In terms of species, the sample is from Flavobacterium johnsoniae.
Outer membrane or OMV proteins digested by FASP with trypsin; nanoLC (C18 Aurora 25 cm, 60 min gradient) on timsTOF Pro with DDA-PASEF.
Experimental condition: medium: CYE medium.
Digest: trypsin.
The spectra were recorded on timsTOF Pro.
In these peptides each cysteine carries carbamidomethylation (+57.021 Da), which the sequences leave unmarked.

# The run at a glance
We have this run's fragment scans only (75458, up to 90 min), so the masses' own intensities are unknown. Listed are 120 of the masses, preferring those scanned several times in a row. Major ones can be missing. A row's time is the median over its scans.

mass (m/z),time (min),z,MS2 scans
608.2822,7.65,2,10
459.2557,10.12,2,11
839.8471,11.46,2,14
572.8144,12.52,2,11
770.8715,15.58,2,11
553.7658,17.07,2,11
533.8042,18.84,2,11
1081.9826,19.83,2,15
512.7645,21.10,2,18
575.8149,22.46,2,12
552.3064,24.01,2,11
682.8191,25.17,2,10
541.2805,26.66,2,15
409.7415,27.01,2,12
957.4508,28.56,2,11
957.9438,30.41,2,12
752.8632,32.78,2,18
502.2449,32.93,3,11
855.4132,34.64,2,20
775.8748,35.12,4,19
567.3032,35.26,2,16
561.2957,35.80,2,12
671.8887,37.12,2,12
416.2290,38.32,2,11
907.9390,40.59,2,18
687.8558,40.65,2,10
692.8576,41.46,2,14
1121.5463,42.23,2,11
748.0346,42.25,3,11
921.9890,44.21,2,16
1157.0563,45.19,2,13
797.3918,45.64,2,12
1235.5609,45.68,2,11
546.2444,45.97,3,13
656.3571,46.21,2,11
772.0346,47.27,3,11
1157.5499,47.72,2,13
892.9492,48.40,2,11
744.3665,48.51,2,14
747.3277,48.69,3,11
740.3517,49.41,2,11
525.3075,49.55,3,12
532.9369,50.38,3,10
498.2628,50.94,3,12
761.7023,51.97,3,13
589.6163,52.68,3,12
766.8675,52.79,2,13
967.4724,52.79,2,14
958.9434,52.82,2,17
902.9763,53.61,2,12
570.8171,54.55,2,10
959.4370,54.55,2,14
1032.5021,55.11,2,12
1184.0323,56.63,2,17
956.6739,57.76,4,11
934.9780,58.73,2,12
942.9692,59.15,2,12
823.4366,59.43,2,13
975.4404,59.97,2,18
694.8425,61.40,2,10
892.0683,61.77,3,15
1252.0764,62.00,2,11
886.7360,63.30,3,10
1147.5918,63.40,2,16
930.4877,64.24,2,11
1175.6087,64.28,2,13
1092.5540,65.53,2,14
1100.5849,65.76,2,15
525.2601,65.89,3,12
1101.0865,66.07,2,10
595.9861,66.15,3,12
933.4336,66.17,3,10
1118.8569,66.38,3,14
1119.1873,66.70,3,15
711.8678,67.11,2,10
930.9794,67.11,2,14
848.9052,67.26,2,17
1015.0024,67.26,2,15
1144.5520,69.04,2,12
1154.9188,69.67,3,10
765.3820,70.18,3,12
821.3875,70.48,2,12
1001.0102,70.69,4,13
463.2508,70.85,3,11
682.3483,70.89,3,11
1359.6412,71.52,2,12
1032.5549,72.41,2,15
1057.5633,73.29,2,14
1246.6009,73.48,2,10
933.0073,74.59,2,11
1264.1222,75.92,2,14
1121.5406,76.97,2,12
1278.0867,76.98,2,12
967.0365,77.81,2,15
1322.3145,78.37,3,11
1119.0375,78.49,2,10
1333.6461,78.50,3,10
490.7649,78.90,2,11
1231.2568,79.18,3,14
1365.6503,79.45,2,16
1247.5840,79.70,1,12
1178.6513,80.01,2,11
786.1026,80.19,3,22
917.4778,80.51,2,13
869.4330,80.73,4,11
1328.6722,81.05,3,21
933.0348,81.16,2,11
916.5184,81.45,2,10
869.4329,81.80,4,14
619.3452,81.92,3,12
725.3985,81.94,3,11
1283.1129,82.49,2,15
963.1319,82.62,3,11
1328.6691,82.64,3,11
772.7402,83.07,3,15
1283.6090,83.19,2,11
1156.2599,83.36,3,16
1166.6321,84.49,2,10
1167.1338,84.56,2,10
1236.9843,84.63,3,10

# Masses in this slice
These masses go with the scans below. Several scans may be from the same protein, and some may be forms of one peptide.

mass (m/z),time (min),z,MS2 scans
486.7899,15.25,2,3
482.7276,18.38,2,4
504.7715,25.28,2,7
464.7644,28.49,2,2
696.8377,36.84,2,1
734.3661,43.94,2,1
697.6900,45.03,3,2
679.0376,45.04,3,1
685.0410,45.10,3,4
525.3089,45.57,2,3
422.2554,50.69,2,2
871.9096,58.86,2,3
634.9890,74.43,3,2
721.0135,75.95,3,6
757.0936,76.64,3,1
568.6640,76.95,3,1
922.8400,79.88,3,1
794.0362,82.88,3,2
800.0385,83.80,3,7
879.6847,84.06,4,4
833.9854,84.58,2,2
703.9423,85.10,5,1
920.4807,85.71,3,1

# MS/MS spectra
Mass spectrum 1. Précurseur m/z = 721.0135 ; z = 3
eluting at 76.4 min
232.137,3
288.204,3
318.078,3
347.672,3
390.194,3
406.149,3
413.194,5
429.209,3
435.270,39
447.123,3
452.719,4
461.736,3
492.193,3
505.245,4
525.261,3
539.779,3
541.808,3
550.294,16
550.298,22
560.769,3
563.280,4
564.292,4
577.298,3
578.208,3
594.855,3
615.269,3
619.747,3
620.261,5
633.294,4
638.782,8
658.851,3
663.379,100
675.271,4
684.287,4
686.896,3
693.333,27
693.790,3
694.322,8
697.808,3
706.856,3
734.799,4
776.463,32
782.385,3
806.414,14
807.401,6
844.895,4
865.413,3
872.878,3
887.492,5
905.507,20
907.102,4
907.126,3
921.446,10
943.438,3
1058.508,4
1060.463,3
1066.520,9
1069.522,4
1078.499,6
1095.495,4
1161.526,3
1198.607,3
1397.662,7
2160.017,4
Assignment: NIHQAEIDSSCELIDFLR with an M+1 precursor
Reliability: medium, 80%
Other contenders: none in contention
Protein: L-glutamate gamma-semialdehyde dehydrogenase (SAMN05444388_101152, A0A1M5FX64), if the peptide is right
Labelled peaks: 288.204 (y2), 435.270 (y3), 452.719 (b8-NH3²⁺), 550.298 (y4), 564.292 (b5), 619.747 (b11-NH3²⁺), 663.379 (y5), 684.287 (b12-NH3²⁺), 693.333 (b6), 776.463 (y6), 806.414 (b7), 887.492 (y7-H2O), 905.507 (y7), 921.446 (b8), 1078.499 (b10-NH3), 1095.495 (b10)

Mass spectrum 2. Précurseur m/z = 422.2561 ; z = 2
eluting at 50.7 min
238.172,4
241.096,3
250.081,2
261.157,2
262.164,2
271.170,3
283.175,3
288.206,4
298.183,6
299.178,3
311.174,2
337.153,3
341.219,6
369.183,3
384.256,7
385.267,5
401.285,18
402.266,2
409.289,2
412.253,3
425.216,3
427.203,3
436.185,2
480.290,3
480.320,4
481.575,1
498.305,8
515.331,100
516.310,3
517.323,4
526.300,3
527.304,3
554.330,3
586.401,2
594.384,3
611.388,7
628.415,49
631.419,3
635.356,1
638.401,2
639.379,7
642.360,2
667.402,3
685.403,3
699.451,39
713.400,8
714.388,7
Assignment: GSALNLLR
Reliability: high, 99%
Other contenders: none in contention
Protein: L-glutamate gamma-semialdehyde dehydrogenase (SAMN05444388_101152, A0A1M5FX64)
Labelled peaks: 288.206 (y2), 311.174 (b4-H2O), 341.219 (int. LNL), 384.256 (y3-NH3), 401.285 (y3), 412.253 (int. ALNL), 425.216 (b5-H2O), 498.305 (y4-NH3), 515.331 (y4), 611.388 (y5-NH3), 628.415 (y5), 699.451 (y6)

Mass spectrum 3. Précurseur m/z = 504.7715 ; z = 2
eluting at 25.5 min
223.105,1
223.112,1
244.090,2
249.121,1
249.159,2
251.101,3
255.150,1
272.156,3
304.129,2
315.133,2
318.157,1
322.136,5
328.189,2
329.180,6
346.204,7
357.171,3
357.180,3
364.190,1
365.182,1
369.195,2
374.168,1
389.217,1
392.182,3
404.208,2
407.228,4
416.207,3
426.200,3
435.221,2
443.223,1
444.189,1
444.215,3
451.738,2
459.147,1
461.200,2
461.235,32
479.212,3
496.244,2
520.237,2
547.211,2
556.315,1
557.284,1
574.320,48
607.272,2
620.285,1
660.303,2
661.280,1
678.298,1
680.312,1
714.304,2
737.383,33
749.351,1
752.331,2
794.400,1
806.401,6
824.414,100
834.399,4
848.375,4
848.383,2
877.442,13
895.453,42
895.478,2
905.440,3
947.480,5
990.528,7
Assignment: LASYIDQAK
Reliability: high, 99%
Other contenders: none in contention
Protein: L-glutamate gamma-semialdehyde dehydrogenase (SAMN05444388_101152, A0A1M5FX64)
Labelled peaks: 244.090 (int. DQ), 251.101 (int. SY), 329.180 (y3-NH3), 346.204 (y3), 369.195 (y6²⁺), 392.182 (int. YID), 407.228 (a4), 435.221 (b4), 443.223 (y4-H2O), 461.235 (y4), 479.212 (int. SYID), 520.237 (int. YIDQ), 556.315 (y5-H2O), 574.320 (y5), 737.383 (y6), 806.401 (y7-H2O), 824.414 (y7), 877.442 (y8-H2O), 895.453 (y8)

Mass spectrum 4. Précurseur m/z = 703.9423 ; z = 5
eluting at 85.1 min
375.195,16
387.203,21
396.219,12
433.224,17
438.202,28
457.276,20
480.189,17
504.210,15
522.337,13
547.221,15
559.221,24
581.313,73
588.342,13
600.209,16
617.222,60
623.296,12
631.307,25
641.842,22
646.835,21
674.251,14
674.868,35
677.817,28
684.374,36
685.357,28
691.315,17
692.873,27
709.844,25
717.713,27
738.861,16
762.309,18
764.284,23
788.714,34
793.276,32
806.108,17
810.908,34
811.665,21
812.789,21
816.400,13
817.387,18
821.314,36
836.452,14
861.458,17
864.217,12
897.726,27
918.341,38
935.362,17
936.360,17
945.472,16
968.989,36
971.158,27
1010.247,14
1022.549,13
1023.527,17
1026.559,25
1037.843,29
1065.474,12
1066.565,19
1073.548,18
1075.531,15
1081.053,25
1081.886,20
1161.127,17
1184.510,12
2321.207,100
Assignment: MGSPEDFGNFITAVIHEGSFDKLASYIDQAKK
Reliability: low, 60%
Other contenders: none in contention
Protein: L-glutamate gamma-semialdehyde dehydrogenase (SAMN05444388_101152, A0A1M5FX64), if the peptide is right
Labelled peaks: 457.276 (y4-NH3), 617.222 (b6), 764.284 (b7), 821.314 (b8), 918.341 (b9-NH3), 935.362 (b9), 936.360 (b9 isotope), 968.989 (y17²⁺), 1023.527 (y9), 1066.565 (y19-NH3²⁺), 1161.127 (y21²⁺), 2321.207 (y21)

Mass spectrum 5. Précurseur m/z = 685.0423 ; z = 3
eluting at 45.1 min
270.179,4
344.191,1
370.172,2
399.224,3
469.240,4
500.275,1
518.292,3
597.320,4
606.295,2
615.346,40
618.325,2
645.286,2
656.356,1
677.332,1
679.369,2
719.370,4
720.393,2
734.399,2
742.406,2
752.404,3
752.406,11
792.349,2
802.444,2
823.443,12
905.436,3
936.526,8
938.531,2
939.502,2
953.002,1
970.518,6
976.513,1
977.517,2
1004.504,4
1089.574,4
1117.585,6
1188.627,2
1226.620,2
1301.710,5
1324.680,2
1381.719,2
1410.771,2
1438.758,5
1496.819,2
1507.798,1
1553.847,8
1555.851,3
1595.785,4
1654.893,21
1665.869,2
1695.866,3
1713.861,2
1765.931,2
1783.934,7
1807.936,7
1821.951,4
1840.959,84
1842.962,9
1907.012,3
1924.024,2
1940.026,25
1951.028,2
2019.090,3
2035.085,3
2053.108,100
Assignment: IVGETGGKDFIIAHPSANVK
Reliability: high, 99%
Other contenders: none in contention
Protein: L-glutamate gamma-semialdehyde dehydrogenase (SAMN05444388_101152, A0A1M5FX64)
Labelled peaks: 270.179 (b3), 344.191 (int. TGGK), 370.172 (int. PSAN), 399.224 (b4), 469.240 (int. PSANV), 500.275 (b5), 518.292 (y5), 615.346 (y6), 656.356 (y12²⁺), 679.369 (parent-NH3³⁺), 734.399 (y7-H2O), 742.406 (b8), 752.404 (y7), 823.443 (y8), 936.526 (y9), 970.518 (y19²⁺), 976.513 (a10), 977.517 (a10 isotope), 1004.504 (b10), 1117.585 (b11), 1301.710 (b13), 1410.771 (a14), 1438.758 (b14), 1496.819 (y14), 1553.847 (y15), 1654.893 (y16), 1765.931 (y17-H2O), 1783.934 (y17), 1807.936 (b18), 1840.959 (y18), 1907.012 (b19), 1940.026 (y19), 2053.108 (parent)

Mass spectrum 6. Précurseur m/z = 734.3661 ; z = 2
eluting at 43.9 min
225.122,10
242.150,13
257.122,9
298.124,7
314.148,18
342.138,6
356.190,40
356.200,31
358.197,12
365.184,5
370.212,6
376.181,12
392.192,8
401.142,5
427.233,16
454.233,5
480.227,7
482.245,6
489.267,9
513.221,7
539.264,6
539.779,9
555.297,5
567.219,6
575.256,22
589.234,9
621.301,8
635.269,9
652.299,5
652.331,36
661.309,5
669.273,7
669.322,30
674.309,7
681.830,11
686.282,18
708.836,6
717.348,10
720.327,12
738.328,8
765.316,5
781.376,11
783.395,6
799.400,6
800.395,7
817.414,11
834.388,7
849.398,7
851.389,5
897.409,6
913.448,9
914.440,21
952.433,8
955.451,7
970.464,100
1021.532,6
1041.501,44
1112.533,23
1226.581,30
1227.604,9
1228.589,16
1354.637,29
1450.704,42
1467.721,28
Assignment: LQNAAGNFYINDK
Reliability: high, 99%
Other contenders: none in contention
Protein: L-glutamate gamma-semialdehyde dehydrogenase (SAMN05444388_101152, A0A1M5FX64)
Labelled peaks: 225.122 (b2-NH3), 242.150 (b2), 314.148 (int. QNA), 356.190 (b3), 376.181 (y3), 427.233 (b4), 489.267 (y4), 652.299 (b7-NH3), 652.331 (y5), 799.400 (y6), 913.448 (y7), 970.464 (y8), 1041.501 (y9), 1112.533 (y10), 1226.581 (y11), 1354.637 (y12), 1467.721 (parent)

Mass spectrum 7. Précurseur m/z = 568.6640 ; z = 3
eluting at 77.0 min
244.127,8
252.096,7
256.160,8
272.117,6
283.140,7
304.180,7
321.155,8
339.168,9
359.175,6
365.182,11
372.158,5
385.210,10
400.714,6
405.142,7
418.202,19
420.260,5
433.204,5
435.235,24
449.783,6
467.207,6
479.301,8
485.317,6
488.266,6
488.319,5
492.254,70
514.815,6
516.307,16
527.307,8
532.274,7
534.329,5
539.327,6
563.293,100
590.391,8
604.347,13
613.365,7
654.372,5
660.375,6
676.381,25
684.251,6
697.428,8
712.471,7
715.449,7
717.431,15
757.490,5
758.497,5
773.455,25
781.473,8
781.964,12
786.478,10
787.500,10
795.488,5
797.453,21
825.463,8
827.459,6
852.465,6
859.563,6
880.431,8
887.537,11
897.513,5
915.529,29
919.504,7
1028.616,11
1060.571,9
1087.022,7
Assignment: AAIFLKAAELIAGPYR
Reliability: high, 99%
Other contenders: none in contention
Protein: L-glutamate gamma-semialdehyde dehydrogenase (SAMN05444388_101152, A0A1M5FX64)
Labelled peaks: 321.155 (y2-NH3), 385.210 (int. AAEL), 418.202 (y3-NH3), 435.235 (y3), 492.254 (y4), 514.815 (b10²⁺), 563.293 (y5), 676.381 (y6), 697.428 (b7-H2O), 715.449 (b7), 758.497 (a8), 781.473 (y14²⁺), 786.478 (b8), 887.537 (a9), 897.513 (b9-H2O), 915.529 (b9), 1028.616 (b10), 1060.571 (y10)

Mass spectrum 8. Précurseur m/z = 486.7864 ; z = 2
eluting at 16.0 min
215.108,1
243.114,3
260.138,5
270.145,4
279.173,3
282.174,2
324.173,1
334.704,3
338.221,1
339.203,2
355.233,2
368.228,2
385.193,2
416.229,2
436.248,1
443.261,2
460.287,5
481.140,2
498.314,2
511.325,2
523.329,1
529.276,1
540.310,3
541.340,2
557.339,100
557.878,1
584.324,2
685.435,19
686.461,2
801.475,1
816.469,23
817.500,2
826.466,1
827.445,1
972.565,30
Assignment: GVMKPATIR
Reliability: high, 99%
Other contenders: none in contention
Protein: Exporter of the RND superfamily-like protein (Fjoh_0581, A5FME4)
Labelled peaks: 260.138 (a3), 270.145 (int. PAT), 279.173 (y5²⁺), 334.704 (y6-NH3²⁺), 416.229 (b4), 443.261 (y4-NH3), 460.287 (y4), 540.310 (y5-NH3), 557.339 (y5), 584.324 (b6), 685.435 (y6), 816.469 (y7), 972.565 (parent)

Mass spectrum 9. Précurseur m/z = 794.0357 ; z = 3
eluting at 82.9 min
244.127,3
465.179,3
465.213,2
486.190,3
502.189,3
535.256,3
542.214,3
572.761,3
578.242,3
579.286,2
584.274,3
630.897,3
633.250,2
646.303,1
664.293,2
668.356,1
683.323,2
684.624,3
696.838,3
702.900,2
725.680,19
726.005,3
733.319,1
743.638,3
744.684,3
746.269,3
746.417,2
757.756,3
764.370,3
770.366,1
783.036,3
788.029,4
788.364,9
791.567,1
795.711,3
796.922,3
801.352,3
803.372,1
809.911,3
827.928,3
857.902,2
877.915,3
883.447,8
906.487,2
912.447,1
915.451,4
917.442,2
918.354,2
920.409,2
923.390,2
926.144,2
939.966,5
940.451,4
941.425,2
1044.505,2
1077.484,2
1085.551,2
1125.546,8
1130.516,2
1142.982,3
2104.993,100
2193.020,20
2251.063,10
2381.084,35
Assignment: MGSPEDFGNFITAVIHEGSFD[Dehydrated]K
Reliability: very low, 20%
Other contenders: MGSPEDFGNFITAVIHEGS[Dehydrated]FDK [very low, 10%]
The doubt is over which residue is modified.
Protein: L-glutamate gamma-semialdehyde dehydrogenase (SAMN05444388_101152, A0A1M5FX64), if the peptide is right
Labelled peaks for the first candidate: 244.127 (y2), 502.189 (b5), 535.256 (y5), 664.293 (y6), 746.269 (b7-H2O), 788.029 (parent-H2O³⁺), 788.364 (parent-NH3³⁺), 801.352 (y7), 939.966 (y17²⁺), 1044.505 (y19-NH3²⁺), 2104.993 (y19)

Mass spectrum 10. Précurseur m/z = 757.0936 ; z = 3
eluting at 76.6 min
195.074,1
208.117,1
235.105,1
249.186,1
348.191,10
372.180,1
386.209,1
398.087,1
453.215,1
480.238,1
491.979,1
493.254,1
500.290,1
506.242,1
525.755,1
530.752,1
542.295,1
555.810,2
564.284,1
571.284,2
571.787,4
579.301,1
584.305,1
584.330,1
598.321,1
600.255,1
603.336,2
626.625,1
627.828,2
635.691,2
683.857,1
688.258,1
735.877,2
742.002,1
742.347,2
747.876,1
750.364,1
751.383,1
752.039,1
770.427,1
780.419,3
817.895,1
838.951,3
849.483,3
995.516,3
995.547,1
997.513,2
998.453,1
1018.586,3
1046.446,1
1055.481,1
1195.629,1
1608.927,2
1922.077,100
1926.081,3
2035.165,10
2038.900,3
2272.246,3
Assignment: AYIPQSLWPAVKEQLIADVK
Reliability: low, 60%
Other contenders: none in contention
Protein: L-glutamate gamma-semialdehyde dehydrogenase (SAMN05444388_101152, A0A1M5FX64), if the peptide is right
Labelled peaks: 208.117 (y4-NH3²⁺), 235.105 (b2), 348.191 (b3), 1922.077 (y17), 2035.165 (y18)

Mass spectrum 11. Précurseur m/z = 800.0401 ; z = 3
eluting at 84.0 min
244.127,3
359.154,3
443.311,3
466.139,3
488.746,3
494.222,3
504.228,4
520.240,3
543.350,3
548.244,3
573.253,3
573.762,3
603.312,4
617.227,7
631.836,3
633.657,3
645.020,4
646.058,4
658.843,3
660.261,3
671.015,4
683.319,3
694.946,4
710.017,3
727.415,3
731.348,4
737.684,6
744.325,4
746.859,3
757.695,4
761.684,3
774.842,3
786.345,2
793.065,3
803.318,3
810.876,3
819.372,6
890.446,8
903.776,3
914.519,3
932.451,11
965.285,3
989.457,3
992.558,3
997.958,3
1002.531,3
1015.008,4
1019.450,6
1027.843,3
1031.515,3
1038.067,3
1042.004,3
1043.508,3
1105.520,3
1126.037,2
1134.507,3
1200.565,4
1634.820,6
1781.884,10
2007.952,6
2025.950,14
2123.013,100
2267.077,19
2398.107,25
Assignment: MGSPEDFGNFITAVIHEGSFDK
Reliability: fairly high, 90%
Other contenders: none in contention
Protein: L-glutamate gamma-semialdehyde dehydrogenase (SAMN05444388_101152, A0A1M5FX64)
Labelled peaks: 244.127 (y2-H2O), 617.227 (b6), 658.843 (y12²⁺), 660.261 (int. PEDFGN), 803.318 (b8-H2O), 819.372 (y7), 932.451 (y8), 1031.515 (y9), 1105.520 (y20²⁺), 1634.820 (y15), 1781.884 (y16), 2007.952 (y18-H2O), 2025.950 (y18), 2123.013 (y19), 2267.077 (y21), 2398.107 (parent)

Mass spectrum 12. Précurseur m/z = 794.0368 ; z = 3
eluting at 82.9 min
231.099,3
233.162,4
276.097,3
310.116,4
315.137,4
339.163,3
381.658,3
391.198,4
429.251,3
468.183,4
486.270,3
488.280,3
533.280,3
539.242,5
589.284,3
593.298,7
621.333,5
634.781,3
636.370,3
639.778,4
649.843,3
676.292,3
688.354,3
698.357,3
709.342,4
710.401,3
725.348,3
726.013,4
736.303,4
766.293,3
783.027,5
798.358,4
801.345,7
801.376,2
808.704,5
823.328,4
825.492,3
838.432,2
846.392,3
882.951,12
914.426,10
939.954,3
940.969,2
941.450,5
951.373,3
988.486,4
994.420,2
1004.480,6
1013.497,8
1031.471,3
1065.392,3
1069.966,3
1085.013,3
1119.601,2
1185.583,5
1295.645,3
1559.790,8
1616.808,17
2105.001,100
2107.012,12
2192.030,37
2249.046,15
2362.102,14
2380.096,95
Against scan 11, the neutral mass is about 18.01 Da lighter. Moved by the same mass, divided by the ion's charge: that scan's y7 to 801.345, y8 to 914.426, y9 to 1013.497, y12²⁺ to 649.843, y15 to 1616.808.
Assignment: MGSPEDFGNFITAVIHEGSFD[Dehydrated]K
Reliability: medium, 65%
Other contenders: MGSPEDFGNFITAVIHEGS[Dehydrated]FDK [very low, 15%]; MGSPEDFGNFITAVIHE[Dehydrated]GSFDK [very low, 10%]
The doubt is over which residue is modified.
Protein: L-glutamate gamma-semialdehyde dehydrogenase (SAMN05444388_101152, A0A1M5FX64)
Labelled peaks for the first candidate: 276.097 (b3), 391.198 (y3), 593.298 (y11²⁺), 649.843 (y12²⁺), 801.345 (y7), 914.426 (y8), 939.954 (y17²⁺), 1004.480 (y18²⁺), 1013.497 (y9), 1065.392 (b10-NH3), 1185.583 (y11), 1559.790 (y14), 1616.808 (y15), 2105.001 (y19), 2192.030 (y20), 2249.046 (y21), 2380.096 (parent)

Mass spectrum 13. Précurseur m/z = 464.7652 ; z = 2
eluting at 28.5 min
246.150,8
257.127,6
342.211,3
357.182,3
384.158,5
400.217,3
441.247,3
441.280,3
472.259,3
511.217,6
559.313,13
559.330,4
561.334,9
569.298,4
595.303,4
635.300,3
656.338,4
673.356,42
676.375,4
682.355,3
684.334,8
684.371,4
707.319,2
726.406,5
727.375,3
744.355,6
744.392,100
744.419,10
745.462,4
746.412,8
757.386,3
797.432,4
Assignment: AIANALEAR
Reliability: high, 99%
Other contenders: none in contention
Protein: L-glutamate gamma-semialdehyde dehydrogenase (SAMN05444388_101152, A0A1M5FX64)
Labelled peaks: 257.127 (int. ANA), 357.182 (y3-H2O), 441.247 (b5), 559.313 (y5), 656.338 (y6-NH3), 673.356 (y6), 727.375 (y7-NH3), 744.392 (y7)

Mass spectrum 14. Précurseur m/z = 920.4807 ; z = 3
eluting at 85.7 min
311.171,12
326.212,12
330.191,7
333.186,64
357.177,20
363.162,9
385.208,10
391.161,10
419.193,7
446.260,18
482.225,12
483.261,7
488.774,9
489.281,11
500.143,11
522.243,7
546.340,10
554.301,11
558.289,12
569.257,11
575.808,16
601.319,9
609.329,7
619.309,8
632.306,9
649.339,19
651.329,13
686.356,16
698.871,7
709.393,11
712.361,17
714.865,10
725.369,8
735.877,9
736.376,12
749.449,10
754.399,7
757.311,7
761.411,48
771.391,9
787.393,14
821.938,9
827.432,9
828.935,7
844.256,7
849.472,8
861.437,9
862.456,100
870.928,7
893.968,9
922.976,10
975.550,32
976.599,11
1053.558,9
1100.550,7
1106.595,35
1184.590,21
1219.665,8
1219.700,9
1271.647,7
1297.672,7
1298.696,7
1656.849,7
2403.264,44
Assignment: EAGVPDGVINVVFGDALMITDTVLASR
Reliability: fairly high, 90%
Other contenders: none in contention
Protein: L-glutamate gamma-semialdehyde dehydrogenase (SAMN05444388_101152, A0A1M5FX64)
Labelled peaks: 333.186 (y3), 357.177 (b4), 385.208 (int. DGVI), 391.161 (int. FGDA), 419.193 (int. VFGD), 569.257 (b6), 761.411 (y7), 862.456 (y8), 975.550 (y9), 1106.595 (y10), 1219.665 (y11), 1271.647 (y25-NH3²⁺), 1297.672 (b13), 2403.264 (y23)

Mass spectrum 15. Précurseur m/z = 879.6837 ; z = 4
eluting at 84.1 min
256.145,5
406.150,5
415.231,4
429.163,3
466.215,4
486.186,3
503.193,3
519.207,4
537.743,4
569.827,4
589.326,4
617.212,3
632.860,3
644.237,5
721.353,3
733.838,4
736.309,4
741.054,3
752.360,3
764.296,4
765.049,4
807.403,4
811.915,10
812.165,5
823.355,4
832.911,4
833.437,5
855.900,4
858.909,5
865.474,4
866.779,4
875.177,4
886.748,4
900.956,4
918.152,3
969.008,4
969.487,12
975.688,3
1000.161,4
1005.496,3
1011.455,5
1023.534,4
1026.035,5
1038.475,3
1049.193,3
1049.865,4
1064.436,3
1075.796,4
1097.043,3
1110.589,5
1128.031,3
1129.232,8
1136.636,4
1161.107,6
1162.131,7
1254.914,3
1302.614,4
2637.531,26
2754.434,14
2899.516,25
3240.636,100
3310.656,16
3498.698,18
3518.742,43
Compared with scan 11, the neutral mass is about 1117.61 Da heavier. Shared peaks include that scan's b6. Moved by the same mass: that scan's y16 to 2899.516 (y26 here), y19 to 3240.636 (y29 here).
Assignment: MGSPEDFGNFITAVIHEGSFDKLASYIDQAKK
Reliability: fairly high, 90%
Other contenders: none in contention
Protein: L-glutamate gamma-semialdehyde dehydrogenase (SAMN05444388_101152, A0A1M5FX64)
Labelled peaks: 429.163 (int. SPED), 589.326 (y5), 617.212 (b6), 632.860 (y11²⁺), 764.296 (b7), 858.909 (b16²⁺), 865.474 (y7), 875.177 (parent-H2O⁴⁺), 918.152 (y25³⁺), 969.008 (y17²⁺), 1005.496 (y27³⁺), 1023.534 (y9), 1110.589 (y20²⁺), 1136.636 (y10), 1161.107 (y21²⁺), 2899.516 (y26), 3240.636 (y29), 3310.656 (y30-NH3)

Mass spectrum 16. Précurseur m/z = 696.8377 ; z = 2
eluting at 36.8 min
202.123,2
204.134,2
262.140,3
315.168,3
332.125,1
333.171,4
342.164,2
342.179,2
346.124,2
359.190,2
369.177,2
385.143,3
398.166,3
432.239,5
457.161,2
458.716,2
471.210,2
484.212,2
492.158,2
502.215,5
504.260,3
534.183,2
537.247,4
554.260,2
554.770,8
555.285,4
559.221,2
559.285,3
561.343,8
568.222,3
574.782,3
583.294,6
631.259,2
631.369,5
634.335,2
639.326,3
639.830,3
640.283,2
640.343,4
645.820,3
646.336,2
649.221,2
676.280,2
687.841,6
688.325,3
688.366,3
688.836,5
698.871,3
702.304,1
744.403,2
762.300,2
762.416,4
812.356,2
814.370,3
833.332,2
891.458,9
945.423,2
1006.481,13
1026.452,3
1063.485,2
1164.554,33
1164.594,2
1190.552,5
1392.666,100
Assignment: DIGTDEMAKVEGK
Reliability: high, 99%
Other contenders: none in contention
Protein: Exporter of the RND superfamily-like protein (Fjoh_0581, A5FME4)
Labelled peaks: 204.134 (y2), 315.168 (y3-H2O), 332.125 (int. EMA), 333.171 (y3), 346.124 (int. TDE), 369.177 (b4-H2O), 432.239 (y4), 484.212 (b5-H2O), 502.215 (b5), 631.259 (b6), 631.369 (y6), 639.326 (y12²⁺), 639.830 (y12²⁺ isotope), 687.841 (parent-H2O²⁺), 688.325 (parent-NH3²⁺), 744.403 (y7-H2O), 762.300 (b7), 762.416 (y7), 833.332 (b8), 891.458 (y8), 1006.481 (y9), 1164.554 (y11), 1392.666 (parent)

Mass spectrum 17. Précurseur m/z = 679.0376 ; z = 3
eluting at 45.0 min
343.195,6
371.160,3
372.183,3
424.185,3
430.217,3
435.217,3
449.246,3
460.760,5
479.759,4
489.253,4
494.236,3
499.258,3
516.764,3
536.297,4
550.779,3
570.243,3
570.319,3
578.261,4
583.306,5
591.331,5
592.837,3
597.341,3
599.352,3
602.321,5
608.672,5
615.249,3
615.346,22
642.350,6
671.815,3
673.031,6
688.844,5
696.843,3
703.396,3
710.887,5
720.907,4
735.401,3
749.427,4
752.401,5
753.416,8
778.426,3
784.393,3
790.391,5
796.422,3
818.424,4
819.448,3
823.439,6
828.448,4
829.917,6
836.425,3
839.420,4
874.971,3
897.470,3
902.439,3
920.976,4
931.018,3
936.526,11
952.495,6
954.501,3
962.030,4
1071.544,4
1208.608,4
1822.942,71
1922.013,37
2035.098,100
Assignment: IVGET[Dehydrated]GGKDFIIAHPSANVK
Reliability: very low, 20%
Other contenders: IVGETGGKD[Dehydrated]FIIAHPSANVK [very low, 10%]; IVGE[Dehydrated]TGGKDFIIAHPSANVK [very low, 10%]
The doubt is over which residue is modified.
Protein: L-glutamate gamma-semialdehyde dehydrogenase (SAMN05444388_101152, A0A1M5FX64), if the peptide is right
Labelled peaks for the first candidate: 343.195 (y3-NH3), 597.341 (y6-H2O), 615.346 (y6), 642.350 (b13²⁺), 673.031 (parent-H2O³⁺), 710.887 (b14²⁺), 752.401 (y7), 823.439 (y8), 829.917 (b17-NH3²⁺), 839.420 (b9), 936.526 (y9), 952.495 (y19-H2O²⁺), 1822.942 (y18), 1922.013 (y19), 2035.098 (parent)

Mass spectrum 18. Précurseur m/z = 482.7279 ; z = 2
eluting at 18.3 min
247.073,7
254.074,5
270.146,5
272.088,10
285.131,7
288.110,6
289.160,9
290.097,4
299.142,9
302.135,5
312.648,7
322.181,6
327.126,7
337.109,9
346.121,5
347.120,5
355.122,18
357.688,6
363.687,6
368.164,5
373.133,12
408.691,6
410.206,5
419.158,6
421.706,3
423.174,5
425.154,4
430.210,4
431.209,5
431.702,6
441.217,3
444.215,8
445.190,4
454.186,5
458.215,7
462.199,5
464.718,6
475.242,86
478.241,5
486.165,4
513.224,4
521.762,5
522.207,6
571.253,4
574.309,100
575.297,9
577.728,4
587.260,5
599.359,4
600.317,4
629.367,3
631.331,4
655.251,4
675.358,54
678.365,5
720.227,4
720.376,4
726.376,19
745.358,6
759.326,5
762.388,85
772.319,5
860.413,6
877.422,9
Assignment: SDSTVWNR
Reliability: high, 99%
Other contenders: none in contention
Protein: L-glutamate gamma-semialdehyde dehydrogenase (SAMN05444388_101152, A0A1M5FX64)
Labelled peaks: 272.088 (b3-H2O), 289.160 (y2), 290.097 (b3), 373.133 (b4-H2O), 430.210 (y7-H2O²⁺), 458.215 (y3-NH3), 475.242 (y3), 574.309 (y4), 675.358 (y5), 745.358 (y6-NH3), 762.388 (y6), 772.319 (b7-H2O), 877.422 (y7)

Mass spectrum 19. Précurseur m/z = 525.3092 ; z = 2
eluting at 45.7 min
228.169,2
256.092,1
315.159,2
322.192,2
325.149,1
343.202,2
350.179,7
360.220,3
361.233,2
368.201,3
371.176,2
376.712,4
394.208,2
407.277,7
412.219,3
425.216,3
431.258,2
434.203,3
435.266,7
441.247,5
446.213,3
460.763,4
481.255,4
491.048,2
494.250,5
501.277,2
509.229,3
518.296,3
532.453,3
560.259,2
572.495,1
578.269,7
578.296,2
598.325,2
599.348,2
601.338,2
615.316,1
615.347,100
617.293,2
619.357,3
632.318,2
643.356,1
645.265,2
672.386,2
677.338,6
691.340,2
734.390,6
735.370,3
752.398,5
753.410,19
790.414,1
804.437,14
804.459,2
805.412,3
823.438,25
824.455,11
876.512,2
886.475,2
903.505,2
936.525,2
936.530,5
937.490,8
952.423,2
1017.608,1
Compared with scan 5, this peptide measures about 1003.50 Da lighter. The peaks in common include that scan's y5, y6, y7, y8 and y9. Shifted by that mass: that scan's b14 to 435.266 (b4 here), b18 to 804.437 (b8 here), b19 to 903.505 (b9 here).
Assignment: IIAHPSANVK
Reliability: high, 99%
Other contenders: none in contention
Protein: L-glutamate gamma-semialdehyde dehydrogenase (SAMN05444388_101152, A0A1M5FX64)
Labelled peaks: 228.169 (y2-H2O), 343.202 (y3-NH3), 360.220 (y3), 376.712 (y7²⁺), 394.208 (b8-NH3²⁺), 407.277 (a4), 412.219 (y8²⁺), 431.258 (y4), 435.266 (b4), 518.296 (y5), 598.325 (y6-NH3), 601.338 (b6-H2O), 615.347 (y6), 619.357 (b6), 672.386 (b7-H2O), 734.390 (y7-H2O), 735.370 (y7-NH3), 752.398 (y7), 804.437 (b8), 823.438 (y8), 886.475 (b9-NH3), 903.505 (b9), 936.525 (y9)

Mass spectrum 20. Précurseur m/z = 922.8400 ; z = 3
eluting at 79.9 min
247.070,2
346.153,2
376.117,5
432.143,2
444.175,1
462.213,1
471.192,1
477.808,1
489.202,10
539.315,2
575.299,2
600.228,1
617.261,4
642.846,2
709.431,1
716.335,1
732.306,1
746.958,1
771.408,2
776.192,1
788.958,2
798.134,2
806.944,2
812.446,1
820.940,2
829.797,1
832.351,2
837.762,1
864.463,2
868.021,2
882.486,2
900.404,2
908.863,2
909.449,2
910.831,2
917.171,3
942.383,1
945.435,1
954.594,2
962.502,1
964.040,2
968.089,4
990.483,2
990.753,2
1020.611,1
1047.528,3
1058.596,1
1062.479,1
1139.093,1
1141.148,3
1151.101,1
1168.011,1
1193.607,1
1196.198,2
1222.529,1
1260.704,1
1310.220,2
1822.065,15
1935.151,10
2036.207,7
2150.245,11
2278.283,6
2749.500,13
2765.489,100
Assignment: MDELQNTISEIPELAKPVSVVNLVK
Reliability: fairly high, 90%
Other contenders: none in contention
Protein: Exporter of the RND superfamily-like protein (Fjoh_0581, A5FME4)
Labelled peaks: 376.117 (b3), 471.192 (b4-H2O), 477.808 (y9²⁺), 489.202 (b4), 539.315 (int. PELAK), 600.228 (b5-NH3), 617.261 (b5), 746.958 (y14²⁺), 832.351 (b7), 868.021 (y16²⁺), 917.171 (parent-NH3³⁺), 945.435 (b8), 954.594 (y9), 968.089 (y18²⁺), 1139.093 (b21-NH3²⁺), 1196.198 (y22²⁺), 1260.704 (y23²⁺), 1822.065 (y17), 1935.151 (y18), 2036.207 (y19), 2150.245 (y20), 2278.283 (y21)

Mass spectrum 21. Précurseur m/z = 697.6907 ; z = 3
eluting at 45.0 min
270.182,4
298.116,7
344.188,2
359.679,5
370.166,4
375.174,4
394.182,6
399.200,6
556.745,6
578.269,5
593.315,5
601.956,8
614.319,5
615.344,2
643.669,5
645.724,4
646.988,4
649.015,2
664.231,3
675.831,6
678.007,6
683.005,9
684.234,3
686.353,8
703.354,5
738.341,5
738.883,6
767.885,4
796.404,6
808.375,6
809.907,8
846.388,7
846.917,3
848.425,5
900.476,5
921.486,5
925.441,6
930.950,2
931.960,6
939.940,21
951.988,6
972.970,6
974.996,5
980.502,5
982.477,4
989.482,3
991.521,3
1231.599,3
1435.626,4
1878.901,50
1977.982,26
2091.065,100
Compared with scan 5, the neutral mass is about 37.95 Da heavier. The peaks in common include that scan's b3 and y6. Moved by the same mass, divided by the ion's charge: that scan's y18 to 1878.901, y19 to 1977.982, y19²⁺ to 989.482.
Assignment: IVGETGGKDFIIAHPSANVK and a calcium ion in place of two protons (+37.947 Da), position not fixed by the fragments
Reliability: fairly high, 90%
Other contenders: none in contention
Protein: L-glutamate gamma-semialdehyde dehydrogenase (SAMN05444388_101152, A0A1M5FX64)
Labelled peaks: 270.182 (b3), 578.269 (b11²⁺), 614.319 (b7), 615.344 (y6), 767.885 (y14²⁺), 796.404 (y15²⁺), 846.917 (y16²⁺), 930.950 (y18-H2O²⁺), 939.940 (y18²⁺), 972.970 (b19²⁺), 980.502 (y19-H2O²⁺), 989.482 (y19²⁺), 1878.901 (y18), 1977.982 (y19)

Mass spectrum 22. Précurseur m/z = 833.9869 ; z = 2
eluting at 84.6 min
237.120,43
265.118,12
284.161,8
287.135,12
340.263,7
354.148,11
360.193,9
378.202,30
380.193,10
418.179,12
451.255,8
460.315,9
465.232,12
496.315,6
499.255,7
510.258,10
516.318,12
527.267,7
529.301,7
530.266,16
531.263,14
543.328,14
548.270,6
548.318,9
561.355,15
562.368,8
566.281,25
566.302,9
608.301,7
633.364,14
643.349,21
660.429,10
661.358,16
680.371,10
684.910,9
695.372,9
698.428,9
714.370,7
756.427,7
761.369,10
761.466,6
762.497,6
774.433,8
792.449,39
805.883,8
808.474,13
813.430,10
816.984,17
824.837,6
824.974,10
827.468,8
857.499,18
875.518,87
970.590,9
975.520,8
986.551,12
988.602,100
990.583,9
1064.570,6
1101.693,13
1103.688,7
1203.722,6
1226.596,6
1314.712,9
Assignment: TYISTLLNTVTTIVK
Reliability: high, 99%
Other contenders: none in contention
Protein: Exporter of the RND superfamily-like protein (Fjoh_0581, A5FME4)
Labelled peaks: 237.120 (a2), 265.118 (b2), 360.193 (b3-H2O), 378.202 (b3), 460.315 (y4), 465.232 (b4), 548.270 (b5-H2O), 561.355 (y5), 566.281 (b5), 660.429 (y6), 661.358 (b6-H2O), 774.433 (b7-H2O), 792.449 (b7), 824.974 (parent-H2O²⁺), 875.518 (y8), 970.590 (y9-H2O), 988.602 (y9), 1101.693 (y10)

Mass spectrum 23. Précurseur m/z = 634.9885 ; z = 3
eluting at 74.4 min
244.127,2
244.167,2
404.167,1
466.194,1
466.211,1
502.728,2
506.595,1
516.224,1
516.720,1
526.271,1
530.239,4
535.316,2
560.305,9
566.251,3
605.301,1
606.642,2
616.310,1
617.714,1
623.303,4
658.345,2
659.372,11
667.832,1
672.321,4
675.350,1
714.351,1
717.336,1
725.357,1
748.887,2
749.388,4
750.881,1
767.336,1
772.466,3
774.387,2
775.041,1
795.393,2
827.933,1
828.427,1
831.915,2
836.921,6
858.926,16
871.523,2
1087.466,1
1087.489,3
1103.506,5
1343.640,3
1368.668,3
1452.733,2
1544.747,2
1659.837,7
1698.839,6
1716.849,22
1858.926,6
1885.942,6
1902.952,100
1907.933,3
Assignment: SVGYFIEPTVIVTTNPK and a calcium ion in place of two protons (+37.947 Da), position not fixed by the fragments
Reliability: fairly high, 90%
Other contenders: none in contention
Protein: L-glutamate gamma-semialdehyde dehydrogenase (SAMN05444388_101152, A0A1M5FX64)
Labelled peaks: 244.127 (b3), 244.167 (y2), 535.316 (y10²⁺), 560.305 (y5), 659.372 (y6), 675.350 (y12²⁺), 748.887 (y13²⁺), 749.388 (y13²⁺ isotope), 772.466 (y7), 858.926 (y15²⁺), 871.523 (y8), 1343.640 (b12), 1659.837 (y14), 1698.839 (y15-H2O), 1716.849 (y15), 1902.952 (parent)

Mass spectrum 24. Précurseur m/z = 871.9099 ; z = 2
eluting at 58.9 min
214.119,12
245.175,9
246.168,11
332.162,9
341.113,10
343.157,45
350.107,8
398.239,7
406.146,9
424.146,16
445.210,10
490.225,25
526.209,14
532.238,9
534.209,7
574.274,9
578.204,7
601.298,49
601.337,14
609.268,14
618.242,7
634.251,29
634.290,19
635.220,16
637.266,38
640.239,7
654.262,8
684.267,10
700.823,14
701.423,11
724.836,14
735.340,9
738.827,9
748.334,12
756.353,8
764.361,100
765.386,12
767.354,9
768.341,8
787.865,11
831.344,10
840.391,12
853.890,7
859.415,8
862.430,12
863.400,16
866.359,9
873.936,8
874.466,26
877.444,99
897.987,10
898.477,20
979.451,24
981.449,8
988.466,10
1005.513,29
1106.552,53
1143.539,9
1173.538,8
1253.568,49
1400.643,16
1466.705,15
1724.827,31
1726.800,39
Assignment: NVEFM[Oxidation]TQIYNDQPK
Reliability: high, 99%
Other contenders: none in contention
Protein: L-glutamate gamma-semialdehyde dehydrogenase (SAMN05444388_101152, A0A1M5FX64)
Labelled peaks: 214.119 (b2), 343.157 (b3), 490.225 (b4), 601.298 (y5), 609.268 (a5), 637.266 (b5), 700.823 (y11²⁺), 756.353 (y12-H2O²⁺), 764.361 (y6), 859.415 (y7-H2O), 863.400 (parent-NH3²⁺), 866.359 (b7), 877.444 (y7), 979.451 (b8), 988.466 (y8-NH3), 1005.513 (y8), 1106.552 (y9), 1253.568 (y10), 1400.643 (y11)

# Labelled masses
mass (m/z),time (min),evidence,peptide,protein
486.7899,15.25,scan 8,GVMKPATIR,Exporter of the RND superfamily-like protein (A5FME4)
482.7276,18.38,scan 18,SDSTVWNR,L-glutamate gamma-semialdehyde dehydrogenase (A0A1M5FX64)
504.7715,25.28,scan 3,LASYIDQAK,L-glutamate gamma-semialdehyde dehydrogenase (A0A1M5FX64)
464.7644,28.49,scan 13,AIANALEAR,L-glutamate gamma-semialdehyde dehydrogenase (A0A1M5FX64)
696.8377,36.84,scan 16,DIGTDEMAKVEGK,Exporter of the RND superfamily-like protein (A5FME4)
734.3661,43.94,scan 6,LQNAAGNFYINDK,L-glutamate gamma-semialdehyde dehydrogenase (A0A1M5FX64)
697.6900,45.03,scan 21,"IVGETGGKDFIIAHPSANVK plus a calcium ion in place of two protons (+37.947 Da), site not determined",L-glutamate gamma-semialdehyde dehydrogenase (A0A1M5FX64)
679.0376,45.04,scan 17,IVGET[Dehydrated]GGKDFIIAHPSANVK (only a guess),"L-glutamate gamma-semialdehyde dehydrogenase (A0A1M5FX64), if the peptide is right"
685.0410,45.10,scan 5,IVGETGGKDFIIAHPSANVK,L-glutamate gamma-semialdehyde dehydrogenase (A0A1M5FX64)
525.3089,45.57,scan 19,IIAHPSANVK,L-glutamate gamma-semialdehyde dehydrogenase (A0A1M5FX64)
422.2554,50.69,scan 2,GSALNLLR,L-glutamate gamma-semialdehyde dehydrogenase (A0A1M5FX64)
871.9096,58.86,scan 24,NVEFM[Oxidation]TQIYNDQPK,L-glutamate gamma-semialdehyde dehydrogenase (A0A1M5FX64)
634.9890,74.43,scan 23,SVGYFIEPTVIVTTNPK + a calcium ion in place of two protons (+37.947 Da) (site open),L-glutamate gamma-semialdehyde dehydrogenase (A0A1M5FX64)
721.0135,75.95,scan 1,NIHQAEIDSSCELIDFLR with an M+1 precursor (uncertain),"L-glutamate gamma-semialdehyde dehydrogenase (A0A1M5FX64), if the peptide is right"
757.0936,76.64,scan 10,AYIPQSLWPAVKEQLIADVK (uncertain),"L-glutamate gamma-semialdehyde dehydrogenase (A0A1M5FX64), if the peptide is right"
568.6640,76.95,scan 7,AAIFLKAAELIAGPYR,L-glutamate gamma-semialdehyde dehydrogenase (A0A1M5FX64)
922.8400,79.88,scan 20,MDELQNTISEIPELAKPVSVVNLVK,Exporter of the RND superfamily-like protein (A5FME4)
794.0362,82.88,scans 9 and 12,MGSPEDFGNFITAVIHEGSFD[Dehydrated]K (site uncertain),L-glutamate gamma-semialdehyde dehydrogenase (A0A1M5FX64)
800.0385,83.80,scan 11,MGSPEDFGNFITAVIHEGSFDK,L-glutamate gamma-semialdehyde dehydrogenase (A0A1M5FX64)
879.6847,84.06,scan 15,MGSPEDFGNFITAVIHEGSFDKLASYIDQAKK,L-glutamate gamma-semialdehyde dehydrogenase (A0A1M5FX64)
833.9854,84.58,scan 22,TYISTLLNTVTTIVK,Exporter of the RND superfamily-like protein (A5FME4)
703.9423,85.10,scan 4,MGSPEDFGNFITAVIHEGSFDKLASYIDQAKK (uncertain),"L-glutamate gamma-semialdehyde dehydrogenase (A0A1M5FX64), if the peptide is right"
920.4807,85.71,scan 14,EAGVPDGVINVVFGDALMITDTVLASR,L-glutamate gamma-semialdehyde dehydrogenase (A0A1M5FX64)

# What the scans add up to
- Scans 2, 3, 5, 6, 7, 11, 12, 13, 14, 15, 18, 19, 21, 23 and 24: 13 peptides of L-glutamate gamma-semialdehyde dehydrogenase (SAMN05444388_101152, A0A1M5FX64). These scans cover residues 84-92, 104-119, 152-173, 230-256, 290-309, 356-387, 402-418, 475-487 and 511-518 of its 541 residues. Scans 1, 4, 9, 10 and 17 may belong here too.
- Scans 8, 16, 20 and 22: 4 peptides of Exporter of the RND superfamily-like protein (Fjoh_0581, A5FME4). These scans cover residues 396-410, 478-486, 488-512 and 572-584 of its 788 residues.